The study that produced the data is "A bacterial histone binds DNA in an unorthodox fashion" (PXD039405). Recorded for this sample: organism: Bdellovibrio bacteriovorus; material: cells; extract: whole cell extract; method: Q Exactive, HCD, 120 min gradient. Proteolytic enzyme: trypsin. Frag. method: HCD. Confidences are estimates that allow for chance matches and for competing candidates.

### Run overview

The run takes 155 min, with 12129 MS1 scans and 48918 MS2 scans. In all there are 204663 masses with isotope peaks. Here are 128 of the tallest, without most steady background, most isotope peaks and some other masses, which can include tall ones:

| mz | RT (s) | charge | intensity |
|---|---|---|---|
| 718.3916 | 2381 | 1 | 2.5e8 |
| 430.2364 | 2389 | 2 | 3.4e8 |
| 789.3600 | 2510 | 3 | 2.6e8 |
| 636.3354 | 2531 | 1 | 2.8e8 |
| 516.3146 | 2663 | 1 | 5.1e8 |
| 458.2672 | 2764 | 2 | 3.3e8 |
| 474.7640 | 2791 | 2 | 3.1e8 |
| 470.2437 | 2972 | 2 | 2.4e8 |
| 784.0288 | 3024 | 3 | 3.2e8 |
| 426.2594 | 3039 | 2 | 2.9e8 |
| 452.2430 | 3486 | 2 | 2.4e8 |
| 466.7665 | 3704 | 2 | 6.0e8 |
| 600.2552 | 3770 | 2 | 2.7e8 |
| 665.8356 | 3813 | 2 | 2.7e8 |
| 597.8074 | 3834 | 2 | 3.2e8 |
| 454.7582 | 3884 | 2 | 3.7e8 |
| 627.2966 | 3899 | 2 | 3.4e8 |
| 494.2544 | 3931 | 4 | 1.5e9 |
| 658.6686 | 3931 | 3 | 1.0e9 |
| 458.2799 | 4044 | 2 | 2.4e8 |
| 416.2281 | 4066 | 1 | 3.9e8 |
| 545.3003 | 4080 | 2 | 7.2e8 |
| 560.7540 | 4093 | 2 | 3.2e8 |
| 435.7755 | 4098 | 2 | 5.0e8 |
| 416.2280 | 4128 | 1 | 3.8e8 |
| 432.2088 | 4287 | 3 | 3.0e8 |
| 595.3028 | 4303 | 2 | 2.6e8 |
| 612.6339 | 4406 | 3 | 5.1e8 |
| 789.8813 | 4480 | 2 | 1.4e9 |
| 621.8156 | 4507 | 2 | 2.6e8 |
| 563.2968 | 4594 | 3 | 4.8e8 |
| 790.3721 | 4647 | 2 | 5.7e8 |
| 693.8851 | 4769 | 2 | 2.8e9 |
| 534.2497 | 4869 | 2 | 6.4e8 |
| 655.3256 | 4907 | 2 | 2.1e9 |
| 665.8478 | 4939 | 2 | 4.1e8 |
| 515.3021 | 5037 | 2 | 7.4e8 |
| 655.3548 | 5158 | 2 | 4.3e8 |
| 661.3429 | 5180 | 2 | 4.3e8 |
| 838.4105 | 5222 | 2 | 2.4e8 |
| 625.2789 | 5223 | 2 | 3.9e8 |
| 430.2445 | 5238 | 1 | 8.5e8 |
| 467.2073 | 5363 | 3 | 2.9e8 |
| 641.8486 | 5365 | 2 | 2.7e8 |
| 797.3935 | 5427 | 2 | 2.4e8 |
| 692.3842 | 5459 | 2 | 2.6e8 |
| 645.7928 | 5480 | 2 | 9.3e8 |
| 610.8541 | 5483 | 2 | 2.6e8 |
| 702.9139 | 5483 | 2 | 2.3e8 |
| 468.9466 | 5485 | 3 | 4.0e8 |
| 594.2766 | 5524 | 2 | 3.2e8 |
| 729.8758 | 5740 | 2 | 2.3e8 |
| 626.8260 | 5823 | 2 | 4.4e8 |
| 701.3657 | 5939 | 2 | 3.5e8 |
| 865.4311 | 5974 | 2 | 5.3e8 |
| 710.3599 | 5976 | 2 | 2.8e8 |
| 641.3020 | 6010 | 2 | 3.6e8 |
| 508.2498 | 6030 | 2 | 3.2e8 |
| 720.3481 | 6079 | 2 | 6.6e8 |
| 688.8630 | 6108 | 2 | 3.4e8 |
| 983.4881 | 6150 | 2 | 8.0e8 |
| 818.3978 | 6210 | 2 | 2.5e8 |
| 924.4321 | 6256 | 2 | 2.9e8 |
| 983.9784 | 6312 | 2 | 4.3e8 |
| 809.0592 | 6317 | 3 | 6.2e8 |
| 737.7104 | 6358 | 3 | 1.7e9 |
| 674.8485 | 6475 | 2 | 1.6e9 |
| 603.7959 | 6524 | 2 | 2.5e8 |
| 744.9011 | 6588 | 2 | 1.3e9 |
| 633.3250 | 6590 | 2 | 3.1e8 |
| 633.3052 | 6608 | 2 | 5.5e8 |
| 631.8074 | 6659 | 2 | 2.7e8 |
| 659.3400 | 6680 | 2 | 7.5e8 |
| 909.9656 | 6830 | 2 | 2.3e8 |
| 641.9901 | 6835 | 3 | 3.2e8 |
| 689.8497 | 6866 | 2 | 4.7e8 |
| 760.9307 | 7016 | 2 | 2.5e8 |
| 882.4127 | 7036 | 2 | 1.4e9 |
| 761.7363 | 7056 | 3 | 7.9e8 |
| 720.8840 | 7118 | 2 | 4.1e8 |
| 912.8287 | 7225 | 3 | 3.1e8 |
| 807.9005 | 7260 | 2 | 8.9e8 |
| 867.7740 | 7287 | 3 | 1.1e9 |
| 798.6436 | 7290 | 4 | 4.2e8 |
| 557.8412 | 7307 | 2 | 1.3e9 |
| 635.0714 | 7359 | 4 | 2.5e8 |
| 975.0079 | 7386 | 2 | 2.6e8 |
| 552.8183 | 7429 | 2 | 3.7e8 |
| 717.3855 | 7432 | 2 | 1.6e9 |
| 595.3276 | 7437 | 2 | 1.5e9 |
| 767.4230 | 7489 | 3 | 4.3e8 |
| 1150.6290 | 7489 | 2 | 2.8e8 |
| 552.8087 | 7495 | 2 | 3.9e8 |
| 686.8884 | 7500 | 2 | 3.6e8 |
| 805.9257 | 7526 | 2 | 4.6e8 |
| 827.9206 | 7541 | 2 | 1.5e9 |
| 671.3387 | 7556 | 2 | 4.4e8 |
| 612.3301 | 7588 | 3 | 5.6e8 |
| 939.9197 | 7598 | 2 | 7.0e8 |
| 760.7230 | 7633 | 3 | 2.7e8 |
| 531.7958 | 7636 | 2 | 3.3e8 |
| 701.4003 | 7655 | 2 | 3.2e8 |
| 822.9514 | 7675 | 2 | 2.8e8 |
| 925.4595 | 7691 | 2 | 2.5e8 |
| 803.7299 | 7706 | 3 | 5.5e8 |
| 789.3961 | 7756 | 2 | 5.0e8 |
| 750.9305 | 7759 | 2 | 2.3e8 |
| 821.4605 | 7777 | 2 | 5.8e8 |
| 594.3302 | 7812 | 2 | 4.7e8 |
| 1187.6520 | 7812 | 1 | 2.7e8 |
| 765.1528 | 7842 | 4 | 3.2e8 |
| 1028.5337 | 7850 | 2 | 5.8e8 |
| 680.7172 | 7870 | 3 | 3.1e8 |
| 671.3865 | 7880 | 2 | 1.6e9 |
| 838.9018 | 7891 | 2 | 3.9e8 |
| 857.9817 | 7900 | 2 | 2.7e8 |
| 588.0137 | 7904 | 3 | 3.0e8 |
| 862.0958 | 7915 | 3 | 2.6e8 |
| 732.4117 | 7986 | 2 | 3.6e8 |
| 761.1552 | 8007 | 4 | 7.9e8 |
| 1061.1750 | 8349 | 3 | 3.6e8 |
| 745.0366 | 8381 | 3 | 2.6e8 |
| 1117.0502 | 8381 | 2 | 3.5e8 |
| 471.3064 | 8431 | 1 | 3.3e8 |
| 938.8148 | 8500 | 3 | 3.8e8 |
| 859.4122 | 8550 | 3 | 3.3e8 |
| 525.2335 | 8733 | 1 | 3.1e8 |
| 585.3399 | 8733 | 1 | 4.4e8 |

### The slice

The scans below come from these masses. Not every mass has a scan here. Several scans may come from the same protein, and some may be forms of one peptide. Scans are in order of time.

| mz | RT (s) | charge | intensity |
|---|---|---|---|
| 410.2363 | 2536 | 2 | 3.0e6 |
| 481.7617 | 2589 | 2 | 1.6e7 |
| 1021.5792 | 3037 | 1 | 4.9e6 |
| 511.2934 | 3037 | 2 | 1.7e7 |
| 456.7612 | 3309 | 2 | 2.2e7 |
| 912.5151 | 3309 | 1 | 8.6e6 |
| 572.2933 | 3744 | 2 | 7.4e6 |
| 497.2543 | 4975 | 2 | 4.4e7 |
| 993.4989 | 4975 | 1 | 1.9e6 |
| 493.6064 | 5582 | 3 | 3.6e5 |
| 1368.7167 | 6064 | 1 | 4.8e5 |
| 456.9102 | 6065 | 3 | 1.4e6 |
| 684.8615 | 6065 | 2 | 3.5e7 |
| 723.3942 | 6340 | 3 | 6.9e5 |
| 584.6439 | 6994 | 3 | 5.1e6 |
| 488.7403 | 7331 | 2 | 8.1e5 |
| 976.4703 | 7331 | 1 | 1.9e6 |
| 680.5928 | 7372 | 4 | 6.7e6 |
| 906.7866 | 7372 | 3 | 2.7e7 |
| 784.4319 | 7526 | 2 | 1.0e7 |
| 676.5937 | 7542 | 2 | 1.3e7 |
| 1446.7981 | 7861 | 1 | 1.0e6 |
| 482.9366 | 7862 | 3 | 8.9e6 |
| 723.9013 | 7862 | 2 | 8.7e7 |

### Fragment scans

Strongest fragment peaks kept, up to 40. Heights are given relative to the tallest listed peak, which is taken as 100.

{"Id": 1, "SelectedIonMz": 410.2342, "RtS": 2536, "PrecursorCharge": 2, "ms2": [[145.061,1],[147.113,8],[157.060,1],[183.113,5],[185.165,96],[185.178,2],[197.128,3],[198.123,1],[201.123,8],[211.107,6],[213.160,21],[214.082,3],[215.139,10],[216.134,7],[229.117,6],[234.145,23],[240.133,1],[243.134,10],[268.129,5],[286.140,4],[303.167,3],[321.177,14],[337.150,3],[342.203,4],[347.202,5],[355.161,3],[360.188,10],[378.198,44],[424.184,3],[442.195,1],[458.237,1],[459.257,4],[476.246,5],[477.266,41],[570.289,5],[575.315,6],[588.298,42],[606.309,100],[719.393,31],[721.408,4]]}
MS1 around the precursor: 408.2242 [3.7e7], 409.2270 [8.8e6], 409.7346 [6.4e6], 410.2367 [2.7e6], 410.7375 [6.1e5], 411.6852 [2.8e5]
Likeliest peptide: VIEVGSSK isolated at M+1
How sure: probable
Competing matches: none in contention
Protein: Uncharacterized protein (Bd2726, Q6MJP4)
Fragment assignments: internal GS 145.06 | y1 147.11 | a2 185.17 | internal EV-CO 201.12 | internal EV-H2O 211.11 | b2 213.16 | internal IE-CO 215.14 | y2-H2O 216.13 | internal EV 229.12 | y2 234.15 | internal IE 243.13 | internal EVG-H2O 268.13 | internal EVG 286.14 | y3-H2O 303.17 | y3 321.18 | b3 342.20 | y4-H2O 360.19 | y4 378.20 | y5-H2O 459.26 | y5 477.27 | y6-H2O 588.30 | y6 606.31 | y7 719.39

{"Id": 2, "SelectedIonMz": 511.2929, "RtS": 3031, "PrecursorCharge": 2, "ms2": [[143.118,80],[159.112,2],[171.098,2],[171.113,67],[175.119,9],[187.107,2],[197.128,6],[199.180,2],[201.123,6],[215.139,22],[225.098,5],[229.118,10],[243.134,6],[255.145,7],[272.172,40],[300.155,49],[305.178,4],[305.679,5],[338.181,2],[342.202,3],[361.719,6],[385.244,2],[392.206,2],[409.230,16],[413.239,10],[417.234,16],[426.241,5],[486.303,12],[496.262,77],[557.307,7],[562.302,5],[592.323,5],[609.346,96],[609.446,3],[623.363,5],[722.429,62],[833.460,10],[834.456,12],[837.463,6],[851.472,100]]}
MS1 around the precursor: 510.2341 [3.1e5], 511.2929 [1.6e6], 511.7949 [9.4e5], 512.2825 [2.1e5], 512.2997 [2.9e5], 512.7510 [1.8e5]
Likeliest peptide: AVEILSHPR
How sure: confident
Competing matches: none in contention
Protein: Uncharacterized protein (Bd2726, Q6MJP4)
Fragment assignments: a2 143.12 | b2 171.11 | y1 175.12 | internal LS 201.12 | internal EI-CO 215.14 | internal SH 225.10 | internal VE 229.12 | internal EI 243.13 | y2-NH3 255.15 | y2 272.17 | b3 300.16 | y5++ 305.18 | internal LSH 338.18 | internal VEI 342.20 | y6++ 361.72 | a4 385.24 | y3-NH3 392.21 | y3 409.23 | b4 413.24 | y7-H2O++ 417.23 | y7++ 426.24 | y4 496.26 | y5-NH3 592.32 | y5 609.35 | y6 722.43 | y7-H2O 833.46 | y7 851.47

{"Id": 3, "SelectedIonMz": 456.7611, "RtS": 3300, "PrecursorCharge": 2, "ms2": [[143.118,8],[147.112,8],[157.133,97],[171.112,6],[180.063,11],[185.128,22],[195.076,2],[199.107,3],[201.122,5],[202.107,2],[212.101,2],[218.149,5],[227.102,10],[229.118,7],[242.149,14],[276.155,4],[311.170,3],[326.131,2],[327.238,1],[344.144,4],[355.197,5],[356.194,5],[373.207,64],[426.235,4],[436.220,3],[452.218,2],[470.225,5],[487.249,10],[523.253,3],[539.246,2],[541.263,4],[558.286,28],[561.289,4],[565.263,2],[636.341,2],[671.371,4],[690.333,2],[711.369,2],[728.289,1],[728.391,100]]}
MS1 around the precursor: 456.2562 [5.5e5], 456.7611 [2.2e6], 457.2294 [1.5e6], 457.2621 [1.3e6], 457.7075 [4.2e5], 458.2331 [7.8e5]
Likeliest peptide: AIGIANPEK
How sure: confident
Competing matches: none in contention
Protein: Uncharacterized protein (Bd2726, Q6MJP4)
Fragment assignments: internal IG-CO 143.12 | y1 147.11 | a2 157.13 | internal IG 171.11 | b2 185.13 | internal PE-CO 199.11 | internal NP 212.10 | internal PE 227.10 | b3 242.15 | y2 276.16 | y3-H2O 355.20 | internal GIAN 356.19 | y3 373.21 | y4-NH3 470.23 | y4 487.25 | y5-NH3 541.26 | y5 558.29 | y6 671.37 | y7-NH3 711.37 | y7 728.39

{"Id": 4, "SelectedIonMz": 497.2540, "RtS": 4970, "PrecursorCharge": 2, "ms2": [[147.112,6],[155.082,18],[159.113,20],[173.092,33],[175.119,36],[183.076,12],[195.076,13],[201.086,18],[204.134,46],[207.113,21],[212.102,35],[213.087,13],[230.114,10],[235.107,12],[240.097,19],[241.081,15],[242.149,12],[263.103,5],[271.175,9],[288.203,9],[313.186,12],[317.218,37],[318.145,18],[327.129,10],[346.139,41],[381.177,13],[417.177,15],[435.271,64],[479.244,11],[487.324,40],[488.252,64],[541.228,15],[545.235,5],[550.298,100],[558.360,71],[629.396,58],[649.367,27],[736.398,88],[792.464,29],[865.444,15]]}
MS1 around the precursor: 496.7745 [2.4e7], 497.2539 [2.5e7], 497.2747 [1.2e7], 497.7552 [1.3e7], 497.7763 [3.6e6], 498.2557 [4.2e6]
Likeliest peptide: QESVDFLR
How sure: confident
Competing matches: none in contention
Protein: Uncharacterized protein (Bd2726, Q6MJP4)
Fragment assignments: y1 175.12 | a2 230.11 | internal DF-CO 235.11 | b2-H2O 240.10 | b2-NH3 241.08 | internal DF 263.10 | y2-NH3 271.18 | y2 288.20 | b3-H2O 327.13 | y3 435.27 | p-H2O++ 488.25 | b5-H2O 541.23 | y4 550.30 | y5 649.37 | y6 736.40 | y7 865.44
Probably co-isolated: EAYAAGLLGK, 2+, precursor 496.77. Ions: y1 147.11 | b2 201.09 | y2 204.13 | y3 317.22 | y5 487.32 | y6 558.36 | y7 629.40 | y8 792.46

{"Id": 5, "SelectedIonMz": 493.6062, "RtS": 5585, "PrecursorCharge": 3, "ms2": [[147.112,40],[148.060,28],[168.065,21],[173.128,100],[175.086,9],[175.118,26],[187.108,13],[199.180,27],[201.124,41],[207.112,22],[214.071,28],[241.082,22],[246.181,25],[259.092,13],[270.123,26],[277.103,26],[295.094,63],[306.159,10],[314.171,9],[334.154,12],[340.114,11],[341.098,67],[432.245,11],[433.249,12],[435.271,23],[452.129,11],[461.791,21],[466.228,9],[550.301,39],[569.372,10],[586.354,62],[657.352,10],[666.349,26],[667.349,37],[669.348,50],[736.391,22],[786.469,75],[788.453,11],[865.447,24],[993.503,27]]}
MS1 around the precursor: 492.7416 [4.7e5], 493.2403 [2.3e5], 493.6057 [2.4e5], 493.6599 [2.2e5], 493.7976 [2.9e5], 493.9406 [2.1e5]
Relative to scan 4, this peptide measures about 485.30 Da heavier. Recurring here: that scan's y1, y3, y4, y6 and y7.
Likeliest peptide: LLMKQESVDFLR
How sure: probable
Competing matches: none in contention
Protein: Uncharacterized protein (Bd2726, Q6MJP4)
Fragment assignments: y1 175.12 | a2 199.18 | y3 435.27 | y4 550.30 | y6 736.39 | y7 865.45 | y8 993.50

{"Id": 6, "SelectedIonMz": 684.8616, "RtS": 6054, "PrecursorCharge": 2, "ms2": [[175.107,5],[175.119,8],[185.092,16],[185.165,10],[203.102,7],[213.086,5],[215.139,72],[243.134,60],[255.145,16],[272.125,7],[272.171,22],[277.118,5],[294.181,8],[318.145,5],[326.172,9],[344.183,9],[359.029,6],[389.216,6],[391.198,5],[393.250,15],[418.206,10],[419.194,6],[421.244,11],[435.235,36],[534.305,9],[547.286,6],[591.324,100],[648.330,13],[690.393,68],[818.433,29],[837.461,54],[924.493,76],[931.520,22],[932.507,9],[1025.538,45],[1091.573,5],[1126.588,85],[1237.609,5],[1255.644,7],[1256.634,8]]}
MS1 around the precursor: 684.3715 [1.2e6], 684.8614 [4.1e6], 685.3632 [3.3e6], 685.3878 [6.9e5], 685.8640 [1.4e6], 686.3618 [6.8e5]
Likeliest peptide: LETTSFVGVYPR
How sure: confident
Competing matches: none in contention
Protein: Uncharacterized protein (Bd2726, Q6MJP4)
Fragment assignments: internal TT-CO 175.11 | y1 175.12 | internal TT-H2O 185.09 | internal TT 203.10 | a2 215.14 | b2 243.13 | y2-NH3 255.15 | y2 272.17 | b3-H2O 326.17 | b3 344.18 | internal SFVG 391.20 | y3-NH3 418.21 | y3 435.24 | y4 534.31 | y5 591.32 | y6 690.39 | y7 837.46 | y8 924.49 | y9 1025.54 | y10 1126.59
Probably co-isolated: EPLVLGITGTGGAGK, 2+, precursor 685.39. Ions: y5 389.22 | y7 547.29 | y8 648.33 | y10 818.43 | y11 931.52

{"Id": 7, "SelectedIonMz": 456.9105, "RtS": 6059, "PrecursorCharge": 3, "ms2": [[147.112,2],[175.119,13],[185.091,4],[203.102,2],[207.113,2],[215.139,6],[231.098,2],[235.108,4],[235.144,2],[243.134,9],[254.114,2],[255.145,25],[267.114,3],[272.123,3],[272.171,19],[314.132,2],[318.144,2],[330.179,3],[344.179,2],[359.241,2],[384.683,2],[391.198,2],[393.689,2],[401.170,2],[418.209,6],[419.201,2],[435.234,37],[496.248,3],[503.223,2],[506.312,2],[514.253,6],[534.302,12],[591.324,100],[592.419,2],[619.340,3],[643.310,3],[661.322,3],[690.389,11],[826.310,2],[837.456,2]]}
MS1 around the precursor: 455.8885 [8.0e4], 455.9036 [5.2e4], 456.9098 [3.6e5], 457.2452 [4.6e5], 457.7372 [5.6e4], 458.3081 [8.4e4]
Same neutral mass as scan 6, at another charge and at about the same time. Shared peaks include scan 6's b3, y1, y2, y3, y4, y5, y6 and y7.
Likeliest peptide: LETTSFVGVYPR
How sure: confident
Competing matches: none in contention
Protein: Uncharacterized protein (Bd2726, Q6MJP4)
Fragment assignments: y1 175.12 | internal TT-H2O 185.09 | internal TT 203.10 | internal SF-CO 207.11 | a2 215.14 | internal ET 231.10 | internal SF 235.11 | b2 243.13 | y2-NH3 255.15 | y2 272.17 | b3 344.18 | internal SFVG 391.20 | y3-NH3 418.21 | y3 435.23 | b5-H2O 514.25 | y4 534.30 | y5 591.32 | b6-H2O 661.32 | y6 690.39 | y7 837.46

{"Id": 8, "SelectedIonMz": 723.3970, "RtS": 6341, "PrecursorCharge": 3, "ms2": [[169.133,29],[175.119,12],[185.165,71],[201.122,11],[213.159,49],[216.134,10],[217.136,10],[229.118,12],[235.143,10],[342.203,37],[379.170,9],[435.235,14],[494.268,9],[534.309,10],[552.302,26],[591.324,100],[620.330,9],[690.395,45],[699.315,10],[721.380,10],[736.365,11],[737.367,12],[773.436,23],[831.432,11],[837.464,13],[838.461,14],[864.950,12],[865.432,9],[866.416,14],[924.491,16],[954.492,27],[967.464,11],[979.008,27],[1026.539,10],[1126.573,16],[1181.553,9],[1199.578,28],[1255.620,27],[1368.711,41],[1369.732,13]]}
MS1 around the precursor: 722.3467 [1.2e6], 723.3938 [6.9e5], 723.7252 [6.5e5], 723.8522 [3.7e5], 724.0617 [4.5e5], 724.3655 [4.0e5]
Relative to scan 7, this peptide measures about 799.46 Da heavier. Recurring here: scan 7's y1, y3, y4, y5, y6 and y7.
Likeliest peptide: VIEVGSSKLETTSFVGVYPR
How sure: probable
Competing matches: none in contention
Protein: Uncharacterized protein (Bd2726, Q6MJP4)
Fragment assignments: y1 175.12 | a2 185.17 | internal EV-CO 201.12 | b2 213.16 | internal SK 216.13 | internal EV 229.12 | b3 342.20 | y3 435.24 | y4 534.31 | y5 591.32 | y6 690.40 | y7 837.46 | y7 isotope 838.46 | y8 924.49 | y19-NH3++ 1026.54 | y10 1126.57 | y11 1255.62 | y12 1368.71

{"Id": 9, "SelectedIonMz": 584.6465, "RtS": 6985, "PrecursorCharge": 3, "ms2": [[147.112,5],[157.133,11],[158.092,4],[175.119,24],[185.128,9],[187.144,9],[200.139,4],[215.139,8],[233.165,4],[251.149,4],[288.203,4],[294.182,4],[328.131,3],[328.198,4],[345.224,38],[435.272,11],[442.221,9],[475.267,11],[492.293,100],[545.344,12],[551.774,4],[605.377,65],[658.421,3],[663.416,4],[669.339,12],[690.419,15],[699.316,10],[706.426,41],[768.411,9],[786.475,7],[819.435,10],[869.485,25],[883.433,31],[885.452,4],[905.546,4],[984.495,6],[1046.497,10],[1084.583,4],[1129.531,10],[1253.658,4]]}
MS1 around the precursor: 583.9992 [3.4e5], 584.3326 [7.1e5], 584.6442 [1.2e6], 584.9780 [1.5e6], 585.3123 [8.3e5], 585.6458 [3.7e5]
Likeliest peptide: LALHSM(ox)VDYTLFGIR
How sure: probable
Competing matches: none in contention
Protein: Uncharacterized protein (Bd2726, Q6MJP4)
Fragment assignments: a2 157.13 | y1-NH3 158.09 | y1 175.12 | b2 185.13 | internal TL-CO 187.14 | internal TL 215.14 | internal LH 251.15 | y2 288.20 | y3-NH3 328.20 | y3 345.22 | b4 435.27 | b8++ 442.22 | y4-NH3 475.27 | y4 492.29 | y5 605.38 | b6 669.34 | y6 706.43 | b7 768.41 | b8-CH4SO 819.44 | y7 869.49 | b8 883.43 | b9 1046.50 | b10-H2O 1129.53 | y11-CH4SO 1253.66

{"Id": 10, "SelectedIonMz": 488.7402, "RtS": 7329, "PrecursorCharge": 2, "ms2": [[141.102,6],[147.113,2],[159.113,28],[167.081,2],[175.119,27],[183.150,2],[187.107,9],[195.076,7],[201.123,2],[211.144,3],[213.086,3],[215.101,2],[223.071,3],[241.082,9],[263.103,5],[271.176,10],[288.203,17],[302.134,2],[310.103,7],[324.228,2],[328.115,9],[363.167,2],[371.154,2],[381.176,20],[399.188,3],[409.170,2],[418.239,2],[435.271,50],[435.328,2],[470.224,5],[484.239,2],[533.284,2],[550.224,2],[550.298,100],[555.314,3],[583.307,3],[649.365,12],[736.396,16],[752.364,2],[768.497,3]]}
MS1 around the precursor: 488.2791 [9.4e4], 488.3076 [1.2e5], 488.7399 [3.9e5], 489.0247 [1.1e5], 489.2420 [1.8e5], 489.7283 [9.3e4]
Against scan 4, the neutral mass is about 17.03 Da lighter. Shared peaks include that scan's y1, y2, y3, y4, y5 and y6.
Likeliest peptide: (pyro)-QESVDFLR
How sure: confident
Competing matches: none in contention
Protein: Uncharacterized protein (Bd2726, Q6MJP4)
Fragment assignments: internal SV-CO 159.11 | y1 175.12 | internal SV 187.11 | a2 213.09 | internal VD 215.10 | b2-H2O 223.07 | b2 241.08 | internal DF 263.10 | y2-NH3 271.18 | y2 288.20 | internal SVD 302.13 | b3-H2O 310.10 | b3 328.12 | b4-H2O 409.17 | y3 435.27 | y4 550.30 | y5 649.37 | y6 736.40

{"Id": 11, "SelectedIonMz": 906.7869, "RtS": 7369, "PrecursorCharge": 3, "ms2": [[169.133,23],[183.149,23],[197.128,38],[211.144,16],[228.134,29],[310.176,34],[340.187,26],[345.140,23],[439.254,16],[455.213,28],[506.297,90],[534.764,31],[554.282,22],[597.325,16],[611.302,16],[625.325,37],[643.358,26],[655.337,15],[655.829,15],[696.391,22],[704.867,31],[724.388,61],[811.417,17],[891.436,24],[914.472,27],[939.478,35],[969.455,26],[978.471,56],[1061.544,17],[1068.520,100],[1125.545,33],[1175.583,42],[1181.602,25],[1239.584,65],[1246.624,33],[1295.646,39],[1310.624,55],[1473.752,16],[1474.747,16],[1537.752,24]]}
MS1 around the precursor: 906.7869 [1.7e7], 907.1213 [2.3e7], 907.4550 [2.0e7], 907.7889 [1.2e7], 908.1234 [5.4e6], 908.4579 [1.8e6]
Likeliest peptide: PVLEDGISQEINLANFSTM(ox)HPVYK
How sure: likely
Competing matches: VPLEDGISQEINLANFSTM(ox)HPVYK (unlikely)
Fragment assignments (top candidate): a2 169.13 | b2 197.13 | internal IN 228.13 | y2 310.18 | internal SQE 345.14 | b4 439.25 | y4 506.30 | b5 554.28 | b6 611.30 | y5 643.36 | a7 696.39 | b7 724.39 | b8 811.42 | y7 891.44 | y8-CH4SO 914.47 | b9 939.48 | y8 978.47 | y9-CH4SO 1061.54 | b10 1068.52 | y9 1125.55 | y10-CH4SO 1175.58 | b11 1181.60 | y10 1239.58 | y11-CH4SO 1246.62 | b12 1295.65 | y11 1310.62 | y13-CH4SO 1473.75 | y13-CH4SO isotope 1474.75 | y13 1537.75

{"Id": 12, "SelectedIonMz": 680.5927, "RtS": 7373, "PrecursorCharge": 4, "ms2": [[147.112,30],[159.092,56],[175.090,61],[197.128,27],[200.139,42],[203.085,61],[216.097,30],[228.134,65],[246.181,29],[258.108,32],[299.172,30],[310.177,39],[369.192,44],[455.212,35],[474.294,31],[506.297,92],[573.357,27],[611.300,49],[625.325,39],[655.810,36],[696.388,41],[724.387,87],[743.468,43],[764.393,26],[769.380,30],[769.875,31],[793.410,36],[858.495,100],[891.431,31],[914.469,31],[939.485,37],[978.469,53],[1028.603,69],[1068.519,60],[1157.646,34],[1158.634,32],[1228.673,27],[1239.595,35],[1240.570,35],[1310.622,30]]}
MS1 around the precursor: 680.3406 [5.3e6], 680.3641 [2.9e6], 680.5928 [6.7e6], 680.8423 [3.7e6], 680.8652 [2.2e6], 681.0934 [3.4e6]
Likeliest peptide: VPLEDGISQEINLANFSTM(ox)HPVYK isolated at M+1
How sure: probable
Competing matches: none in contention
Protein: Uncharacterized protein (Bd2726, Q6MJP4)
Fragment assignments: y1 147.11 | b2 197.13 | internal NLA 299.17 | y2 310.18 | internal PLED 455.21 | y4 506.30 | b6 611.30 | y11++ 655.81 | a7 696.39 | b7 724.39 | y13++ 769.38 | y13++ isotope 769.88 | b8-H2O 793.41 | y7 891.43 | y8-CH4SO 914.47 | b9 939.49 | y8 978.47 | b10 1068.52 | y10 1239.60 | y11 1310.62

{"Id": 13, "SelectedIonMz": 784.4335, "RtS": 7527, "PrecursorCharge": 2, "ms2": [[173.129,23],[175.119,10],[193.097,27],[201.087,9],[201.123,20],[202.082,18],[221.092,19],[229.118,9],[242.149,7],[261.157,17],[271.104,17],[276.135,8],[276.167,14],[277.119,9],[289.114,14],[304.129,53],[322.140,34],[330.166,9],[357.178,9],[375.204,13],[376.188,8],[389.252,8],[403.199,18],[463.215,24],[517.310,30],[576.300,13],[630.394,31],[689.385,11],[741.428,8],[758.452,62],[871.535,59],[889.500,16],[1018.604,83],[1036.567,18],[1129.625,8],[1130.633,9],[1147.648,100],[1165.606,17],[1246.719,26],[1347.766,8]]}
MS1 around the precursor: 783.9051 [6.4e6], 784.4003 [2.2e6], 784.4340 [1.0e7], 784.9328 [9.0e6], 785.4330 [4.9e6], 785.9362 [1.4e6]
Likeliest peptide: GYTVEFIQIQITR
How sure: probable
Competing matches: none in contention
Protein: Uncharacterized protein (Bd2726, Q6MJP4)
Fragment assignments: internal TV-CO 173.13 | y1 175.12 | a2 193.10 | internal TV 201.12 | b2 221.09 | internal VE 229.12 | internal IQ 242.15 | internal FI 261.16 | y2 276.17 | internal EF 277.12 | b3-H2O 304.13 | b3 322.14 | internal TVE 330.17 | internal VEF 376.19 | y3 389.25 | b4-H2O 403.20 | y4 517.31 | y5 630.39 | y6-NH3 741.43 | y6 758.45 | y7 871.54 | y8 1018.60 | y9 1147.65 | y10 1246.72 | y11 1347.77

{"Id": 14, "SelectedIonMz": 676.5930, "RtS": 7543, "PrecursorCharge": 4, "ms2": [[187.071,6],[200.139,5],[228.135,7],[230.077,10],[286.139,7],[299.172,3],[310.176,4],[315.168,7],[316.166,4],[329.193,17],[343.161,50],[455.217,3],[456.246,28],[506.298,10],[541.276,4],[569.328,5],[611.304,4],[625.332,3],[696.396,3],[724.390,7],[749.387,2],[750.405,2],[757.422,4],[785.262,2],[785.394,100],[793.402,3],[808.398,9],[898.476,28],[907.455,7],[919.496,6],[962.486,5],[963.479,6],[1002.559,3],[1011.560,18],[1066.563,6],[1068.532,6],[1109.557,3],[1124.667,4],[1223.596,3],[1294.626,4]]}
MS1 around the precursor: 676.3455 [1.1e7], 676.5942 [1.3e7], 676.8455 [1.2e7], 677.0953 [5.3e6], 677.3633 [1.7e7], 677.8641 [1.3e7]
Likeliest peptide: VPLEDGISQEINLANFSTMHPVYK isolated at M+1
How sure: probable
Competing matches: none in contention
Protein: Uncharacterized protein (Bd2726, Q6MJP4)
Fragment assignments: y2 310.18 | y4 506.30 | b6 611.30 | a7 696.40 | b7 724.39 | b8-H2O 793.40 | y8 962.49 | b10 1068.53 | y9 1109.56 | y10 1223.60 | y11 1294.63

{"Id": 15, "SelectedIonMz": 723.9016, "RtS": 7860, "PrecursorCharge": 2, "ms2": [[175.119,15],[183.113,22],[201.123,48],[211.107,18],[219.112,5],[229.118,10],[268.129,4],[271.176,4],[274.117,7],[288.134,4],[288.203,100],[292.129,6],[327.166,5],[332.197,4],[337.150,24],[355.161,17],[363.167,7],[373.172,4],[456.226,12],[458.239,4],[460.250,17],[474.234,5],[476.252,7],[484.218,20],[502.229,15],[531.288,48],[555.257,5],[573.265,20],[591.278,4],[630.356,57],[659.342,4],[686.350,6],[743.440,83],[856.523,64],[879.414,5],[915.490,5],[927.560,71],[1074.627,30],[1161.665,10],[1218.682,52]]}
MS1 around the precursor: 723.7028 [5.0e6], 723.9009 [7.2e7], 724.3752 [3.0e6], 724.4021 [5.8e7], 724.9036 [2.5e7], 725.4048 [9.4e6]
Likeliest peptide: EVGSFALLVAGDLR
How sure: confident
Competing matches: none in contention
Protein: Uncharacterized protein (Bd2726, Q6MJP4)
Fragment assignments: y1 175.12 | a2 201.12 | b2-H2O 211.11 | internal FA 219.11 | b2 229.12 | b3-H2O 268.13 | y2-NH3 271.18 | internal GSF-H2O 274.12 | y2 288.20 | internal GSF 292.13 | internal FAL 332.20 | b4-H2O 355.16 | internal GSFA 363.17 | b4 373.17 | y4 460.25 | b5-H2O 502.23 | y5 531.29 | b6-H2O 573.27 | b6 591.28 | y6 630.36 | b7-H2O 686.35 | y7 743.44 | y8 856.52 | y9 927.56 | y10 1074.63 | y11 1161.67 | y12 1218.68

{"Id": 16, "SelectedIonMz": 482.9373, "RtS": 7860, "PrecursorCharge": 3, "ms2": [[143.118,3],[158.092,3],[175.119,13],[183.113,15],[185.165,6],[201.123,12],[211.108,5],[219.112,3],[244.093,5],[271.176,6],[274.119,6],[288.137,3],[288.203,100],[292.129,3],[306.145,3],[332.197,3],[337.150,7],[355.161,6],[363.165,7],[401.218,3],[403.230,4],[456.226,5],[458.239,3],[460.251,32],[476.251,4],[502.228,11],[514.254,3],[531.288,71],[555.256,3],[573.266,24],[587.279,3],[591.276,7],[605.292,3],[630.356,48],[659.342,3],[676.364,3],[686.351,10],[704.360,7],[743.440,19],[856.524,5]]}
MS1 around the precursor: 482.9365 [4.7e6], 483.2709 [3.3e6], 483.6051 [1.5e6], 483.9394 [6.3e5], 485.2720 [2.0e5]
The same neutral mass as scan 15, in a different charge state and at about the same time. Recurring here: that scan's b6, y1, y2, y4, y5, y6, y7 and y8.
Likeliest peptide: EVGSFALLVAGDLR
How sure: confident
Competing matches: none in contention
Protein: Uncharacterized protein (Bd2726, Q6MJP4)
Fragment assignments: y1-NH3 158.09 | y1 175.12 | a2 201.12 | b2-H2O 211.11 | internal FA 219.11 | internal AGD 244.09 | y2-NH3 271.18 | internal GSF-H2O 274.12 | y2 288.20 | internal GSF 292.13 | internal SFA 306.15 | internal FAL 332.20 | b4-H2O 355.16 | internal GSFA 363.17 | y3 403.23 | y4 460.25 | b5-H2O 502.23 | y5 531.29 | b6-H2O 573.27 | b6 591.28 | y6 630.36 | a7 676.36 | b7-H2O 686.35 | b7 704.36 | y7 743.44 | y8 856.52

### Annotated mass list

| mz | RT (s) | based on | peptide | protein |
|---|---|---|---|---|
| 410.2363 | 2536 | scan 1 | VIEVGSSK isolated at M+1 | Uncharacterized protein (Q6MJP4) |
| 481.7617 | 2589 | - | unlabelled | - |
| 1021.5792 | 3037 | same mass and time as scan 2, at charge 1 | AVEILSHPR | Uncharacterized protein (Q6MJP4) |
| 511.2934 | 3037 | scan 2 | AVEILSHPR | Uncharacterized protein (Q6MJP4) |
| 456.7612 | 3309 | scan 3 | AIGIANPEK | Uncharacterized protein (Q6MJP4) |
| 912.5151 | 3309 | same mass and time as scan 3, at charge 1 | AIGIANPEK | Uncharacterized protein (Q6MJP4) |
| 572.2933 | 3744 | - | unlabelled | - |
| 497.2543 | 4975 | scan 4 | QESVDFLR | Uncharacterized protein (Q6MJP4) |
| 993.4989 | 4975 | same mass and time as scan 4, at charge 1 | QESVDFLR | Uncharacterized protein (Q6MJP4) |
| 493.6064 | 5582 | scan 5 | LLMKQESVDFLR | Uncharacterized protein (Q6MJP4) |
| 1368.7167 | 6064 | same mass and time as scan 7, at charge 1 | LETTSFVGVYPR | Uncharacterized protein (Q6MJP4) |
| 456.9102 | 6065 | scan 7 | LETTSFVGVYPR | Uncharacterized protein (Q6MJP4) |
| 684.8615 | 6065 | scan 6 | LETTSFVGVYPR | Uncharacterized protein (Q6MJP4) |
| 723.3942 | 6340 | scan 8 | VIEVGSSKLETTSFVGVYPR | Uncharacterized protein (Q6MJP4) |
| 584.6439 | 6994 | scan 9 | LALHSM(ox)VDYTLFGIR | Uncharacterized protein (Q6MJP4) |
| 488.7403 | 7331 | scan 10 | (pyro)-QESVDFLR | Uncharacterized protein (Q6MJP4) |
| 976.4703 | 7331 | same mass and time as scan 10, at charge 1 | (pyro)-QESVDFLR | Uncharacterized protein (Q6MJP4) |
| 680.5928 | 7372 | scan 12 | VPLEDGISQEINLANFSTM(ox)HPVYK isolated at M+1 | Uncharacterized protein (Q6MJP4) |
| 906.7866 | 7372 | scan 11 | PVLEDGISQEINLANFSTM(ox)HPVYK (uncertain) | - |
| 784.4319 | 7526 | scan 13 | GYTVEFIQIQITR | Uncharacterized protein (Q6MJP4) |
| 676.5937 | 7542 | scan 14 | VPLEDGISQEINLANFSTMHPVYK isolated at M+1 | Uncharacterized protein (Q6MJP4) |
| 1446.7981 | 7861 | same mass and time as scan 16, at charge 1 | EVGSFALLVAGDLR | Uncharacterized protein (Q6MJP4) |
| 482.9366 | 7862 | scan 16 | EVGSFALLVAGDLR | Uncharacterized protein (Q6MJP4) |
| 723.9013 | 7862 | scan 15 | EVGSFALLVAGDLR | Uncharacterized protein (Q6MJP4) |

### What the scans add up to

- Scans 1, 2, 3, 4, 5, 6, 7, 8, 9, 10, 12, 13, 14, 15 and 16: 11 peptides of Uncharacterized protein (Bd2726, Q6MJP4). These scans cover residues 58-72, 94-102, 107-151, 158-170 and 198-231 of its 924 residues.